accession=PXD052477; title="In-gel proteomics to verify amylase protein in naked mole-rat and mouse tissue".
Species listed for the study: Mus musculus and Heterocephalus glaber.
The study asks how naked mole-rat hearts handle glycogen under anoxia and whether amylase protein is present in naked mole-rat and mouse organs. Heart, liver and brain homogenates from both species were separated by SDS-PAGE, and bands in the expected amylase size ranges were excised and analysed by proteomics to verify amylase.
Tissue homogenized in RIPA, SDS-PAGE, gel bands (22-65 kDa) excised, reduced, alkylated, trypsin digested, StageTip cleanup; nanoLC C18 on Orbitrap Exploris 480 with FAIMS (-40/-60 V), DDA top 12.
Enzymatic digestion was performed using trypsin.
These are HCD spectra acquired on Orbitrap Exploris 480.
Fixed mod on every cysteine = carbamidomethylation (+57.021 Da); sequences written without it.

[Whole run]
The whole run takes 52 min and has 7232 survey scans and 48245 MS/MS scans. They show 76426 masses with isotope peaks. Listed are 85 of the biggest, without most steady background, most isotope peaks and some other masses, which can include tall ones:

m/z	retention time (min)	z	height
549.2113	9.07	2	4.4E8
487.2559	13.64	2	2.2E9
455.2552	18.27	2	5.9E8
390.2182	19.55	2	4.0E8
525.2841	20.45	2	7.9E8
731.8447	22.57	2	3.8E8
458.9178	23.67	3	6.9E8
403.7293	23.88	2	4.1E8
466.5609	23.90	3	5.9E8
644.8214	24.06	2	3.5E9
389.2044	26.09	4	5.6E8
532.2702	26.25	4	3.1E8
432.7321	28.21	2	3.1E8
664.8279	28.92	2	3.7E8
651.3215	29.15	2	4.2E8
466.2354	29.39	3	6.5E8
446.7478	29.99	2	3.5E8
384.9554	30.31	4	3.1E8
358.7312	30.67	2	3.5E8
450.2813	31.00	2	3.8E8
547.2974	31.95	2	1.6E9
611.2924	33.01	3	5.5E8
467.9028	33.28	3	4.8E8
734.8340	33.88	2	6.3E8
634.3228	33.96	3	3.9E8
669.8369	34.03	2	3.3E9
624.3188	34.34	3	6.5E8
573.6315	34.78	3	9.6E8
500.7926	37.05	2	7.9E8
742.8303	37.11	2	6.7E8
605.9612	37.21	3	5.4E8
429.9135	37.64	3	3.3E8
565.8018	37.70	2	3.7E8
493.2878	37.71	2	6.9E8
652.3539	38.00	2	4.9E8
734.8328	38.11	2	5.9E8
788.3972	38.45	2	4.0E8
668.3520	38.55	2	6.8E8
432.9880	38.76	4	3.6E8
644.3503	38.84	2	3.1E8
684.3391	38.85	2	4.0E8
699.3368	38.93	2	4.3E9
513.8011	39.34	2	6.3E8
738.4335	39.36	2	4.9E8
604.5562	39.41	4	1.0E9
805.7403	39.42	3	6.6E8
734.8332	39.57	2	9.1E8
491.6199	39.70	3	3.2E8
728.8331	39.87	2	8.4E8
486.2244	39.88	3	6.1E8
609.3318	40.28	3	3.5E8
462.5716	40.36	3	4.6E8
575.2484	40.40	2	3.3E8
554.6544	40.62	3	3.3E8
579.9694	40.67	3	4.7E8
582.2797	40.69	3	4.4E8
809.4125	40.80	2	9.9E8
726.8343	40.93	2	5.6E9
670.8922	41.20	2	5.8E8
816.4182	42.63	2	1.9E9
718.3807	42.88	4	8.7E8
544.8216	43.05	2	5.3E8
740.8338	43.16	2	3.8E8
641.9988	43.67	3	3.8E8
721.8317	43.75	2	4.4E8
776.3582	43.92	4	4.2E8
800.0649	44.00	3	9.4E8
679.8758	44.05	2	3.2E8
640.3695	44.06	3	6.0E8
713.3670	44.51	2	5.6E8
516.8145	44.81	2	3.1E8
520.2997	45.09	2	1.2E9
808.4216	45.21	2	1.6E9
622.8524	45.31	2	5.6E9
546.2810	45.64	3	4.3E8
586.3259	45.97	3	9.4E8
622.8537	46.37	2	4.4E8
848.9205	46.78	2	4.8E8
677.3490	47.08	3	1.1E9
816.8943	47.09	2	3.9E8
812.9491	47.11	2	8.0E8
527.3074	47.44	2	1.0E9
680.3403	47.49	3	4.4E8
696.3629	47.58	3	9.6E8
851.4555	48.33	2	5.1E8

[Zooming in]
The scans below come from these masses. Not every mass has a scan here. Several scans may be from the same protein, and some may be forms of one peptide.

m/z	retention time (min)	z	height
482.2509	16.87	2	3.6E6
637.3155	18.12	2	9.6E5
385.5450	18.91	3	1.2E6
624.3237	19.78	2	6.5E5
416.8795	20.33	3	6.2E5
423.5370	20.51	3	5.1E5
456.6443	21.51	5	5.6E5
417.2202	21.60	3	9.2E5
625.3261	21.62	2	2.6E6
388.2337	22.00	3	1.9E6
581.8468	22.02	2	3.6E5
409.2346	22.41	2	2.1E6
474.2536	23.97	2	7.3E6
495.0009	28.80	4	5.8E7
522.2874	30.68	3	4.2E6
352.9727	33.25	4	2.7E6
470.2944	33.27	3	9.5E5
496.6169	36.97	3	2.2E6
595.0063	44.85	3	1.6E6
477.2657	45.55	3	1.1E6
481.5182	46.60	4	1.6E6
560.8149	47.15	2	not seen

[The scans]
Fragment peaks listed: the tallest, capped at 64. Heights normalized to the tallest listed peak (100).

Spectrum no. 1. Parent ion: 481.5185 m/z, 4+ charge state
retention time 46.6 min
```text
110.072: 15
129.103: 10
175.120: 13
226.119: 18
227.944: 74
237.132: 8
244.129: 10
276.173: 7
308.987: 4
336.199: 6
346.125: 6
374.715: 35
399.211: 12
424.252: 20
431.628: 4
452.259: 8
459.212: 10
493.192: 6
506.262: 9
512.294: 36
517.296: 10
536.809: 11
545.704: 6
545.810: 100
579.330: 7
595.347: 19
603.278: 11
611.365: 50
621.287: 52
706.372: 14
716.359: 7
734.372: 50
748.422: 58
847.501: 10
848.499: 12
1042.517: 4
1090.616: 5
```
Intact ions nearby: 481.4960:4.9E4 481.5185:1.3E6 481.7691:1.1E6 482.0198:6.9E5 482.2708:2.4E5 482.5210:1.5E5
Assigned peaks: 110.072 H immonium, 175.120 y1, 226.119 internal VGS-H2O, 244.129 internal VGS, 276.173 b2, 346.125 internal TED, 374.715 y6^2, 399.211 y3, 424.252 y7^2, 459.212 internal TEDL, 493.192 internal FTED, 506.262 b4, 512.294 y4, 517.296 y9^2, 536.809 y10-H2O^2, 545.810 y10^2, 595.347 y11^2, 603.278 b5-H2O, 611.365 y5, 621.287 b5, 716.359 b6-H2O, 734.372 b6, 748.422 y6, 847.501 y7, 1090.616 y10
First choice: KFTEDLVGSVVHVLSHR (prob. 0.99)
Protein: MTOR-associated protein MEAK7 (Tldc1, A0AAX6SUV4, Heterocephalus glaber)

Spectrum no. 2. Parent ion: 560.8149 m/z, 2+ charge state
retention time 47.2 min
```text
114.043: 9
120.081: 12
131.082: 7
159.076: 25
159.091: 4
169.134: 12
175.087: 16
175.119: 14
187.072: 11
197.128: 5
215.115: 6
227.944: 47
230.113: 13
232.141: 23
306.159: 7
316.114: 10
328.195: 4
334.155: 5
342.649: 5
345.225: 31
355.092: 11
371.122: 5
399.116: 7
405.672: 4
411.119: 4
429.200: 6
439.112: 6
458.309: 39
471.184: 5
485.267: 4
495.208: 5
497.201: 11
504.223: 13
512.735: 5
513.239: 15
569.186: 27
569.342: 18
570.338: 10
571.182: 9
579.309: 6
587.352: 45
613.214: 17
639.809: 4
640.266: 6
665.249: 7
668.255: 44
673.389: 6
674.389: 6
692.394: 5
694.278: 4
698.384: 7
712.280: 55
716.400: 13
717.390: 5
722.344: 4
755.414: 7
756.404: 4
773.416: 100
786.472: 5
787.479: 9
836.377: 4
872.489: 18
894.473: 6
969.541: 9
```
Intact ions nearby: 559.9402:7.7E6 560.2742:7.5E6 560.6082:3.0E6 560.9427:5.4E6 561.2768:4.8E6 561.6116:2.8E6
Assigned peaks: -
First choice: unidentified

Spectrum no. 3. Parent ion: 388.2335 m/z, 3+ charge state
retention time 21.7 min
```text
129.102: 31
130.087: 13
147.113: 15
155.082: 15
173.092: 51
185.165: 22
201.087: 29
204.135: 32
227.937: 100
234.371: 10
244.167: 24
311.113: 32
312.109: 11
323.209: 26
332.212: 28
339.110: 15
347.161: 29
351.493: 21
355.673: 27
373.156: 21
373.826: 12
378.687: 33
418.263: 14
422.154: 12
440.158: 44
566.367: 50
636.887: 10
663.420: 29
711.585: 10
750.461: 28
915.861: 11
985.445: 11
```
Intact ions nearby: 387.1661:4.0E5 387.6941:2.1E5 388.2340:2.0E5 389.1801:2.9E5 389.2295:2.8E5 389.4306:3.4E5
Assigned peaks: 129.102 y1-H2O, 130.087 y1-NH3, 147.113 y1, 173.092 a2, 201.087 b2, 244.167 y2, 323.209 internal PPK, 332.212 y6^2, 566.367 y5, 663.420 y6, 750.461 y7
First choice: AEVISPPPKPK (prob. 0.95)
Protein: Dihydrolipoamide acetyltransferase component of pyruvate dehydrogenase complex (Dbt, G5AYQ0, Heterocephalus glaber)

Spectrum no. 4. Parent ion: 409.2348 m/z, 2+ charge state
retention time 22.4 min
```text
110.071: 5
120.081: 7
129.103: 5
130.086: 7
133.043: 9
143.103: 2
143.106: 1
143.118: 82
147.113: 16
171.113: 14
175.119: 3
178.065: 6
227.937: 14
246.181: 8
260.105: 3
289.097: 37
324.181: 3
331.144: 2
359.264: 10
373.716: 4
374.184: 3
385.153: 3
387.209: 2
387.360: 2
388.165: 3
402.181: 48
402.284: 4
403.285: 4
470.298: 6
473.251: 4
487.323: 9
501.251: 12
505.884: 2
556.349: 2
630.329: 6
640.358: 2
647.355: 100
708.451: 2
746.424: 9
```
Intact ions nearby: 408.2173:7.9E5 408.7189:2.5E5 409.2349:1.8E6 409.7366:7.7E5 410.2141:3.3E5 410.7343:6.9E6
Assigned peaks: 129.103 y1-H2O, 130.086 y1-NH3, 133.043 C(cam) immonium, 143.118 a2, 147.113 y1, 171.113 b2, 246.181 y2, 260.105 internal VC, 289.097 internal CQ, 324.181 y5^2, 331.144 b3, 359.264 y3, 373.716 y6^2, 388.165 internal VCQ, 402.181 internal CQL, 470.298 y4-NH3, 487.323 y4, 501.251 internal VCQL, 630.329 y5-NH3, 647.355 y5, 746.424 y6
First choice: AVCQLVK (prob. 0.99)
Protein: WD repeat-containing protein 37 (Wdr37, A0AAX6TM51, Heterocephalus glaber)

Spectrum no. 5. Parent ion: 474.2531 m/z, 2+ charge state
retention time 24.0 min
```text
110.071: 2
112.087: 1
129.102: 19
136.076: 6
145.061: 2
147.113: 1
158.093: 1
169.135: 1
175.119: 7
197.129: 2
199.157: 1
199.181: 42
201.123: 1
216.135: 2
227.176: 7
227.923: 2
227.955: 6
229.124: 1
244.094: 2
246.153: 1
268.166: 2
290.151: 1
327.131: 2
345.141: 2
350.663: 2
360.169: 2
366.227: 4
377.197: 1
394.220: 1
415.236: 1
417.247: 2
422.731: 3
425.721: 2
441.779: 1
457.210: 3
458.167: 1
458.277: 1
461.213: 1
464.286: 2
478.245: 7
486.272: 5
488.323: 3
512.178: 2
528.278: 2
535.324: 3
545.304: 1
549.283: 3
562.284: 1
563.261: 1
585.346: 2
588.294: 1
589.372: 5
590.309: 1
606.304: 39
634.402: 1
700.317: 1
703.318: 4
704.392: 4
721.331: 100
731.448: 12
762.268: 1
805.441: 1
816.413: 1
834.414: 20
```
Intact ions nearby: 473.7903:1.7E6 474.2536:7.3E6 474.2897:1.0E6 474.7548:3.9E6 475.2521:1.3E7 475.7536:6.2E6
Assigned peaks: 112.087 R-NH3 immonium, 158.093 y1-NH3, 175.119 y1, 199.181 a2, 227.176 b2, 244.094 internal DGA, 246.153 y2, 345.141 internal DGAT, 360.169 y3-NH3, 377.197 y3, 461.213 y4-NH3, 478.245 y4, 549.283 y5, 588.294 y6-H2O, 606.304 y6, 703.318 y7-H2O, 721.331 y7, 834.414 y8
First choice: IIDGATMAR (prob. 0.99)
Protein: Dihydrolipoamide acetyltransferase component of pyruvate dehydrogenase complex (Dbt, G5AYQ0, Heterocephalus glaber)
Probably mixed in: SGTDTSLIR (2+, m/z 475.25): 145.061 b2, 488.323 y4, 589.372 y5, 704.392 y6, 805.441 y7

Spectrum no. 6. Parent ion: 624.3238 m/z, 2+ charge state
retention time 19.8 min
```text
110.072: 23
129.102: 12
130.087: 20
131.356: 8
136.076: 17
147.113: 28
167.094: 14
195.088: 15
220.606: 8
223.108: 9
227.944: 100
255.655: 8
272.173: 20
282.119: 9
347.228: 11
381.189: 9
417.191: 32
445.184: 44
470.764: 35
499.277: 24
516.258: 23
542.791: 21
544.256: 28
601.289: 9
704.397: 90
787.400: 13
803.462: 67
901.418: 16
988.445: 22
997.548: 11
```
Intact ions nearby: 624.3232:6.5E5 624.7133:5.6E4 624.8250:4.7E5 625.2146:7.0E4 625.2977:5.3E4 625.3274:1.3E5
Assigned peaks: 110.072 H immonium, 129.102 y1-H2O, 130.087 y1-NH3, 136.076 Y immonium, 147.113 y1, 167.094 internal GH-CO, 195.088 internal GH, 223.108 a2, 282.119 internal SGH, 347.228 y3, 381.189 internal SGHV, 417.191 a4, 445.184 b4, 470.764 y9^2, 499.277 y10^2, 516.258 a5, 542.791 y11^2, 544.256 b5, 704.397 y7, 803.462 y8, 901.418 b9, 988.445 b10, 997.548 y10
First choice: YSGHVGSVNSIK (prob. 0.99)
Protein: WD repeat-containing protein 37 (Wdr37, A0AAX6TM51, Heterocephalus glaber)

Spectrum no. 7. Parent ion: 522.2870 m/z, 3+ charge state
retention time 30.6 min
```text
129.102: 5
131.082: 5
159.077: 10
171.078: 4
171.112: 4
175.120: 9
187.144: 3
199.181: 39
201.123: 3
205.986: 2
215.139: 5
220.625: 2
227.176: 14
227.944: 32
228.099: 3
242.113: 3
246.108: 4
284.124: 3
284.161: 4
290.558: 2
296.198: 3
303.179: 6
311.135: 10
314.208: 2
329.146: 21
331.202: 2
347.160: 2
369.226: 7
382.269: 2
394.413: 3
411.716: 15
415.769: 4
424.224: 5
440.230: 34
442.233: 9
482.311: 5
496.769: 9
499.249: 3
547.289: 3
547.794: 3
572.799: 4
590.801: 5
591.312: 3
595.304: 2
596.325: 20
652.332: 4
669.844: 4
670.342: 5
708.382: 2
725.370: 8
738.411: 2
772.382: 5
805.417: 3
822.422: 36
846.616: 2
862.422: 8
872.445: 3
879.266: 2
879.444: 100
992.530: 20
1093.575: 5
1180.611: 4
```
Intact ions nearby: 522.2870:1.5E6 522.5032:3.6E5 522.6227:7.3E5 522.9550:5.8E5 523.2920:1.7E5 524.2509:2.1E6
Assigned peaks: 131.082 internal SA-CO, 159.077 internal SA, 171.112 internal IG, 175.120 y1, 187.144 internal TI-CO, 199.181 a2, 201.123 internal LS, 215.139 internal TI, 220.625 y3^2, 227.176 b2, 228.099 internal SAS-H2O, 246.108 internal SAS, 284.124 internal GPE, 296.198 b3-H2O, 303.179 y2, 314.208 b3, 411.716 y7^2, 440.230 y3, 496.769 y9^2, 547.289 y10^2, 547.794 y10^2 M+1, 590.801 y11^2, 596.325 y5, 669.844 y13^2, 670.342 y13^2 M+1, 725.370 y6, 822.422 y7, 862.422 y8-NH3, 879.444 y8, 992.530 y9, 1093.575 y10, 1180.611 y11
First choice: ILSASTIGPEGVHQR (prob. 0.99)
Protein: LOW QUALITY PROTEIN: A-kinase anchor protein 2 (LOC101719133, A0AAX6PBG6, Heterocephalus glaber)

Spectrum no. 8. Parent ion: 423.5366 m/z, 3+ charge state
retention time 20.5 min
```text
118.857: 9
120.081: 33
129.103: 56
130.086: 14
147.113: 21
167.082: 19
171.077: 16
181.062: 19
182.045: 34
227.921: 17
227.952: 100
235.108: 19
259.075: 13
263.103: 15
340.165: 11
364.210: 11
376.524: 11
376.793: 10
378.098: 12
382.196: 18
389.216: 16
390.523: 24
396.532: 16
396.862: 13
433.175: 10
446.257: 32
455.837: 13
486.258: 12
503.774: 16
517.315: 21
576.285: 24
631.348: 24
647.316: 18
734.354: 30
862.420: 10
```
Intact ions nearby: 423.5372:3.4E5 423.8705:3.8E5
Assigned peaks: 120.081 F immonium, 129.103 y1-H2O, 130.086 y1-NH3, 147.113 y1, 364.210 y6-NH3^2, 378.098 b3, 389.216 y3, 446.257 y7^2, 503.774 y8^2, 517.315 y4
First choice: DM[+15.9949]DFLNKNQK (prob. 0.99)
Protein: Phosphatidylinositol 5-phosphate 4-kinase type-2 gamma (Pip4k2c, Q91XU3, Mus musculus)

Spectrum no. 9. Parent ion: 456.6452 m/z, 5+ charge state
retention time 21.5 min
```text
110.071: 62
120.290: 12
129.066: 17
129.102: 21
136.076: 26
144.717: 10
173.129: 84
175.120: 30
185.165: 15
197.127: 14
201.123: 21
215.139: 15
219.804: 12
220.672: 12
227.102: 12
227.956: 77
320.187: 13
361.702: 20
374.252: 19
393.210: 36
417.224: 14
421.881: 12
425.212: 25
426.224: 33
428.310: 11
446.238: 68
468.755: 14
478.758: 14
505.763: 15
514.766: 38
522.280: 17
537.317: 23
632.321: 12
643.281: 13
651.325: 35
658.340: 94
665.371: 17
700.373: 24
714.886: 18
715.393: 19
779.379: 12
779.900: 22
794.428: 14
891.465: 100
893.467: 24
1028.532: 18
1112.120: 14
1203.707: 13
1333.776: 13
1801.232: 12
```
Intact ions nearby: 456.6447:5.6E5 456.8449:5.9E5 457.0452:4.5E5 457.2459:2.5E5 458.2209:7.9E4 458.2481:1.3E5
Assigned peaks: 110.071 H immonium, 129.066 internal GA, 136.076 Y immonium, 173.129 a2, 175.120 y1, 201.123 b2, 227.102 internal PE, 361.702 b8^2, 374.252 y3, 417.224 b9-H2O^2, 426.224 b9^2, 446.238 y7^2, 505.763 y8-H2O^2, 514.766 y8^2, 537.317 y4, 658.340 y11^2, 665.371 y5, 714.886 y12^2, 715.393 y12^2 M+1, 794.428 y6, 891.465 y7, 1028.532 y8
First choice: TVKHGAGAEISTVHPEQYAKR (prob. 0.99)
Protein: Phosphatidylinositol 5-phosphate 4-kinase type-2 gamma (Pip4k2c, Q91XU3, Mus musculus)

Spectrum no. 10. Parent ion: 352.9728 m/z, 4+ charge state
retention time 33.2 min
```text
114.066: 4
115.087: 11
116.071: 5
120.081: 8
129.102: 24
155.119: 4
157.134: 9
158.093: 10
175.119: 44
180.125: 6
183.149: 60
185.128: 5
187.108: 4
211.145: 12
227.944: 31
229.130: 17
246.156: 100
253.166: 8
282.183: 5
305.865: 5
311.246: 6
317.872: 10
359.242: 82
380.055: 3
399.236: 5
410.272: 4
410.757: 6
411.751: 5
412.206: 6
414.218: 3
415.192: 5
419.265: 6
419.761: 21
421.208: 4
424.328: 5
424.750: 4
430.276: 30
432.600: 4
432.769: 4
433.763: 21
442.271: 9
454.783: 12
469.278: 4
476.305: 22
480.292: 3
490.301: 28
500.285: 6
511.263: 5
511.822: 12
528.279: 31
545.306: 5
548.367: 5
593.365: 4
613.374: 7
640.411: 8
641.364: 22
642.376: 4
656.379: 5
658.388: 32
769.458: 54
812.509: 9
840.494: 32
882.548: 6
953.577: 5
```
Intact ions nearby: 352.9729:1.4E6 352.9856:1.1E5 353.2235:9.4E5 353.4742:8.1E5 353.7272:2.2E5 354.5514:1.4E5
Assigned peaks: 157.134 internal IA-CO, 158.093 y1-NH3, 175.119 y1, 180.125 y3^2, 183.149 internal PI-CO, 185.128 internal IA, 211.145 internal PI, 229.130 y2-NH3, 246.156 y2, 253.166 b2-NH3, 282.183 internal PIA, 359.242 y3, 399.236 b3, 415.192 internal REE, 424.750 b7-H2O^2, 430.276 y4, 432.600 y11^3, 433.763 b7^2, 490.301 b8^2, 500.285 a4, 528.279 b4, 640.411 y6, 641.364 b5, 769.458 b6
First choice: LREELKPIALAR (prob. 0.99)
Protein: Dihydrolipoamide acetyltransferase component of pyruvate dehydrogenase complex (Dbt, G5AYQ0, Heterocephalus glaber)

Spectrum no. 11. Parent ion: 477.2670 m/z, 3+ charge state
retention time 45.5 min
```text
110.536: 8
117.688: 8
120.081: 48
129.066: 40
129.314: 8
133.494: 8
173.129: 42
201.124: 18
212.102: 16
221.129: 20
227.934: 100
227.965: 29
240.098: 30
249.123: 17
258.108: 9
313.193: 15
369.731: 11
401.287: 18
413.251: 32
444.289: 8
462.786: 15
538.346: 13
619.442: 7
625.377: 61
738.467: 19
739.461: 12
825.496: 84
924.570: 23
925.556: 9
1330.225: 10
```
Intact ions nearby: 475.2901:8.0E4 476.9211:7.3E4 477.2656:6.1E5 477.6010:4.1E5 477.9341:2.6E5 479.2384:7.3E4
Assigned peaks: 120.081 F immonium, 173.129 internal TV-CO, 201.124 internal TV, 221.129 internal FT-CO, 240.098 b2-H2O, 249.123 internal FT, 258.108 b2, 313.193 y5^2, 369.731 y6^2, 401.287 y3, 413.251 y7^2, 462.786 y8^2, 538.346 y4, 625.377 y5, 738.467 y6, 825.496 y7, 924.570 y8
First choice: EQFTVSLSHLLR (prob. 0.99)
Protein: MTOR-associated protein MEAK7 (Tldc1, A0AAX6SUV4, Heterocephalus glaber)

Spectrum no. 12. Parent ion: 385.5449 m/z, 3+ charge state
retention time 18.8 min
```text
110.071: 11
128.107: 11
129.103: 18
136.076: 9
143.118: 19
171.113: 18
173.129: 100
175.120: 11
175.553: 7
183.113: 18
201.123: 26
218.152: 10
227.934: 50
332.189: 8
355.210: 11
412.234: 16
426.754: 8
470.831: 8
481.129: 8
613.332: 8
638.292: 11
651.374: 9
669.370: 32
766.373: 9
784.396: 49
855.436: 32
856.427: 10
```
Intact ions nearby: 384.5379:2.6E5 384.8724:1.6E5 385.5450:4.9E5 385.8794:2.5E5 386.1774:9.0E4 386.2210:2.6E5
Assigned peaks: 110.071 H immonium, 129.103 y1-H2O, 143.118 internal VA-CO, 171.113 internal VA, 173.129 a2, 183.113 b2-H2O, 201.123 b2, 218.152 y2, 355.210 y3, 412.234 y4, 669.370 y7, 766.373 y8-H2O, 784.396 y8, 855.436 y9
First choice: TVVADGSLGHAK (prob. 0.99)
Protein: LOW QUALITY PROTEIN: A-kinase anchor protein 2 (LOC101719133, A0AAX6PBG6, Heterocephalus glaber)

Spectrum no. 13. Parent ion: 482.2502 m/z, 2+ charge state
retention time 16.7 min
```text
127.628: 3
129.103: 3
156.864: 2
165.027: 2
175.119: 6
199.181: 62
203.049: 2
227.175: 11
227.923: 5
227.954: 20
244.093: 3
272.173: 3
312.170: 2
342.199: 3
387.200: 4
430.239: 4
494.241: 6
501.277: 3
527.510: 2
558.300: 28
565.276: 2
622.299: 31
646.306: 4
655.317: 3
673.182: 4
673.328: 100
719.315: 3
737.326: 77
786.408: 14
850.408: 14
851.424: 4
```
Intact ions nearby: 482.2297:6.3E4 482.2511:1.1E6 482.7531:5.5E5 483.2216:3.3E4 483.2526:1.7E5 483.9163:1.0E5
Relative to scan 5, this peptide measures about 15.99 Da heavier. Shared peaks include that scan's b2 and y1. Moved by the same mass: that scan's y4 to 494.241, y5 to 565.276, y6 to 622.299, y7 to 737.326, y8 to 850.408.
Assigned peaks: 175.119 y1, 199.181 a2, 227.175 b2, 244.093 internal DGA, 342.199 b3, 430.239 y4-CH4SO, 494.241 y4, 501.277 y5-CH4SO, 558.300 y6-CH4SO, 565.276 y5, 622.299 y6, 673.328 y7-CH4SO, 719.315 y7-H2O, 737.326 y7, 786.408 y8-CH4SO, 850.408 y8
First choice: IIDGATM[+15.9949]AR (prob. 0.99)
Protein: Dihydrolipoamide acetyltransferase component of pyruvate dehydrogenase complex (Dbt, G5AYQ0, Heterocephalus glaber)

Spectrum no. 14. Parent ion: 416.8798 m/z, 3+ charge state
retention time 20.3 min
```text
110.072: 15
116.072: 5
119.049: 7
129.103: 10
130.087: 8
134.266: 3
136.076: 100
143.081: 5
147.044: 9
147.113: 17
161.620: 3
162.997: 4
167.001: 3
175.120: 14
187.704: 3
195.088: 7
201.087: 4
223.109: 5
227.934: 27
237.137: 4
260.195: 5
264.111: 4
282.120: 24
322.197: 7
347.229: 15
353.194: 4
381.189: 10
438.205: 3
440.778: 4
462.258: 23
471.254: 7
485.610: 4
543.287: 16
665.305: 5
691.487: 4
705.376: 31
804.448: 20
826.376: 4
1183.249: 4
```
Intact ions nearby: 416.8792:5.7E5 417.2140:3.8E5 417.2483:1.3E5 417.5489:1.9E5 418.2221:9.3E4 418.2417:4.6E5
Relative to scan 6, the neutral mass is about 0.98 Da heavier. Shared peaks include scan 6's y1 and y3. Moved by the same mass, divided by the ion's charge: scan 6's y7 to 705.376, y8 to 804.448, y9^2 to 471.254, y11^2 to 543.287.
Assigned peaks: 110.072 H immonium, 129.103 y1-H2O, 130.087 y1-NH3, 136.076 Y immonium, 147.113 y1, 195.088 internal GH, 223.109 a2, 237.137 internal HV, 260.195 y2, 264.111 internal SGH-H2O, 282.120 internal SGH, 347.229 y3, 353.194 y7^2, 381.189 internal SGHV, 462.258 y4, 471.254 y9^2, 543.287 y11^2, 705.376 y7, 804.448 y8
First choice: YSGHVGSVN[+0.9840]SIK (prob. 0.99)
Protein: WD repeat-containing protein 37 (Wdr37, A0AAX6TM51, Heterocephalus glaber)

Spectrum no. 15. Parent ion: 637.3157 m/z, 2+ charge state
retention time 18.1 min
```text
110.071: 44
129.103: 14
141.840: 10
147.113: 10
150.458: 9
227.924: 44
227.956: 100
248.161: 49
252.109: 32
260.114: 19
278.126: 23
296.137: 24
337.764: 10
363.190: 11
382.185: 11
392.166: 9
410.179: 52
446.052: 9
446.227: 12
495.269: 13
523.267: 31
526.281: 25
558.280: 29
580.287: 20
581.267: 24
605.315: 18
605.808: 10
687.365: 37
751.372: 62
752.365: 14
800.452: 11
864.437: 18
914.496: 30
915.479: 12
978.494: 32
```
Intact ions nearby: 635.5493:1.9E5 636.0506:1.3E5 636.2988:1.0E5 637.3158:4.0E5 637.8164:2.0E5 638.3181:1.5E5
Assigned peaks: 110.071 H immonium, 129.103 y1-H2O, 147.113 y1, 248.161 y2, 252.109 internal HN, 278.126 b3-H2O, 296.137 b3, 363.190 y3, 382.185 a4, 392.166 b4-H2O, 410.179 b4, 446.227 y4-CH4SO, 495.269 a5, 523.267 b5, 526.281 y10-CH4SO^2, 558.280 y10^2, 580.287 b6, 581.267 y5, 605.315 prec-CH4SO^2, 687.365 y7-CH4SO, 751.372 y7, 800.452 y8-CH4SO, 864.437 y8, 914.496 y9-CH4SO, 978.494 y9
First choice: ASHNIGIAM[+15.9949]DTK (prob. 0.99)
Protein: Dihydrolipoamide acetyltransferase component of pyruvate dehydrogenase complex (Dbt, G5AYQ0, Heterocephalus glaber)

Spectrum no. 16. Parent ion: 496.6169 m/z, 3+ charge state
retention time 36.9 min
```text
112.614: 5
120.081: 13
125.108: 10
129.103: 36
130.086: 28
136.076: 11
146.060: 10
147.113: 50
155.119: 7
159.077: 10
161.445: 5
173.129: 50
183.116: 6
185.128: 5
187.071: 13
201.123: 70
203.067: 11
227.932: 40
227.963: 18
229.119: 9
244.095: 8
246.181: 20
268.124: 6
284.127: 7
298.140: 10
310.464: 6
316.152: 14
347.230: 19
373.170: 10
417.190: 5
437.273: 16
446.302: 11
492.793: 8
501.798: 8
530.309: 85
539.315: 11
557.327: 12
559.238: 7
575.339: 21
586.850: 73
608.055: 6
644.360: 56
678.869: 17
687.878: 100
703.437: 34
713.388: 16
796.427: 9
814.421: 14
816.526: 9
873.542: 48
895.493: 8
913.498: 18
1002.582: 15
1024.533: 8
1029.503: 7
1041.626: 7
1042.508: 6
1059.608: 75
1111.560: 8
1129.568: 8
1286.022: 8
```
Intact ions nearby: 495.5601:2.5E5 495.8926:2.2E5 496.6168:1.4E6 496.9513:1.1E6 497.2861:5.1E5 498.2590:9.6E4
Assigned peaks: 129.103 y1-H2O, 130.086 y1-NH3, 147.113 y1, 159.077 internal GE-CO, 173.129 a2, 183.116 b2-H2O, 187.071 internal GE, 201.123 b2, 203.067 internal SD, 229.119 internal DI, 244.095 internal GEG, 246.181 y2, 298.140 b3-H2O, 316.152 b3, 347.230 y3, 373.170 internal SDIG, 437.273 y8^2, 446.302 y4, 492.793 y9-H2O^2, 501.798 y9^2, 530.309 y10^2, 557.327 y5-H2O, 575.339 y5, 586.850 y11^2, 644.360 y12^2, 678.869 y13-H2O^2, 687.878 y13^2, 703.437 y6, 816.526 y7, 873.542 y8, 895.493 b9-H2O, 913.498 b9, 1002.582 y9, 1024.533 b10-H2O, 1059.608 y10
First choice: LSDIGEGIKEVTVK (prob. 0.99)
Protein: Dihydrolipoamide acetyltransferase component of pyruvate dehydrogenase complex (Dbt, G5AYQ0, Heterocephalus glaber)

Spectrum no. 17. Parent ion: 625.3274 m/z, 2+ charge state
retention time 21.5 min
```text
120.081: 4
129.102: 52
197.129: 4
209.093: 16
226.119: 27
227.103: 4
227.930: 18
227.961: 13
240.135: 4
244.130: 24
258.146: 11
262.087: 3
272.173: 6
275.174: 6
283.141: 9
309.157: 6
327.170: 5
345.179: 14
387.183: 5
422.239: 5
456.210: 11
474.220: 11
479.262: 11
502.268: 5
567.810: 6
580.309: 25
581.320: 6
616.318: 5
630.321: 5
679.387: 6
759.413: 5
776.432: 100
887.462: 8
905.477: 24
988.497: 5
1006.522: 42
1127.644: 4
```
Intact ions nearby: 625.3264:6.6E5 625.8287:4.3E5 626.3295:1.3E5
Assigned peaks: 120.081 F immonium, 129.102 y1-H2O, 197.129 internal PV, 226.119 b2-H2O, 227.103 b2-NH3, 244.130 b2, 258.146 y2-NH3, 275.174 y2, 327.170 b3-H2O, 345.179 b3, 422.239 y3, 456.210 b4-H2O, 474.220 b4, 479.262 y4, 502.268 internal PVTGF, 567.810 y10^2, 580.309 y5, 616.318 prec-H2O^2, 630.321 internal PVTGFQ, 679.387 y6, 759.413 y7-NH3, 776.432 y7, 887.462 y8-H2O, 905.477 y8, 988.497 y9-H2O, 1006.522 y9
First choice: DKTEPVTGFQK (prob. 0.99)
Protein: Dihydrolipoamide acetyltransferase component of pyruvate dehydrogenase complex (Dbt, G5AYQ0, Heterocephalus glaber)

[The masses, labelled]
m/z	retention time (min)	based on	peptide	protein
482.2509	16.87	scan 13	IIDGATM[+15.9949]AR	Dbt
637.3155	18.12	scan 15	ASHNIGIAM[+15.9949]DTK	Dbt
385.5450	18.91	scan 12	TVVADGSLGHAK	LOW QUALITY PROTEIN: A-kinase anchor protein 2 (A0AAX6PBG6)
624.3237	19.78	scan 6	YSGHVGSVNSIK	Wdr37
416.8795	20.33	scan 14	YSGHVGSVN[+0.9840]SIK	Wdr37
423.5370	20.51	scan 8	DM[+15.9949]DFLNKNQK	Pip4k2c
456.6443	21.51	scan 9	TVKHGAGAEISTVHPEQYAKR	Pip4k2c
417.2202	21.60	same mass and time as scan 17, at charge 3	DKTEPVTGFQK	Dbt
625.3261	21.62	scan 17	DKTEPVTGFQK	Dbt
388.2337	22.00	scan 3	AEVISPPPKPK	Dbt
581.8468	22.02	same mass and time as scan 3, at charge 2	AEVISPPPKPK	Dbt
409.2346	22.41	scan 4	AVCQLVK	Wdr37
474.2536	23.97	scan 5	IIDGATMAR	Dbt
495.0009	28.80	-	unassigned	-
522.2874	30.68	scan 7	ILSASTIGPEGVHQR	LOW QUALITY PROTEIN: A-kinase anchor protein 2 (A0AAX6PBG6)
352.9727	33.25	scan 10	LREELKPIALAR	Dbt
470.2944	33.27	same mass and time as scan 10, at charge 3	LREELKPIALAR	Dbt
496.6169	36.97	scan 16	LSDIGEGIKEVTVK	Dbt
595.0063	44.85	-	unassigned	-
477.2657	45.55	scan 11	EQFTVSLSHLLR	Tldc1
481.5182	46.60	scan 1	KFTEDLVGSVVHVLSHR	Tldc1
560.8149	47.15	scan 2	unassigned	-

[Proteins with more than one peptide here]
- Scans 1 and 11: 2 peptides of MTOR-associated protein MEAK7 (Tldc1, A0AAX6SUV4, Heterocephalus glaber). These scans cover residues 122-133 and 161-177 of its 493 residues.
- Scans 3, 5, 10, 13, 15, 16 and 17: 6 peptides of Dihydrolipoamide acetyltransferase component of pyruvate dehydrogenase complex (Dbt, G5AYQ0, Heterocephalus glaber). These scans cover residues 69-82, 223-233, 251-261, 290-301, 340-351 and 454-462 of its 482 residues.
- Scans 4, 6 and 14: 2 peptides of WD repeat-containing protein 37 (Wdr37, A0AAX6TM51, Heterocephalus glaber). These scans cover residues 144-150 and 195-206 of its 496 residues.
- Scans 7 and 12: 2 peptides of LOW QUALITY PROTEIN: A-kinase anchor protein 2 (LOC101719133, A0AAX6PBG6, Heterocephalus glaber). These scans cover residues 153-167 and 222-233 of its 1303 residues.
- Scans 8 and 9: 2 peptides of Phosphatidylinositol 5-phosphate 4-kinase type-2 gamma (Pip4k2c, Q91XU3, Mus musculus). These scans cover residues 242-251 and 391-411 of its 421 residues.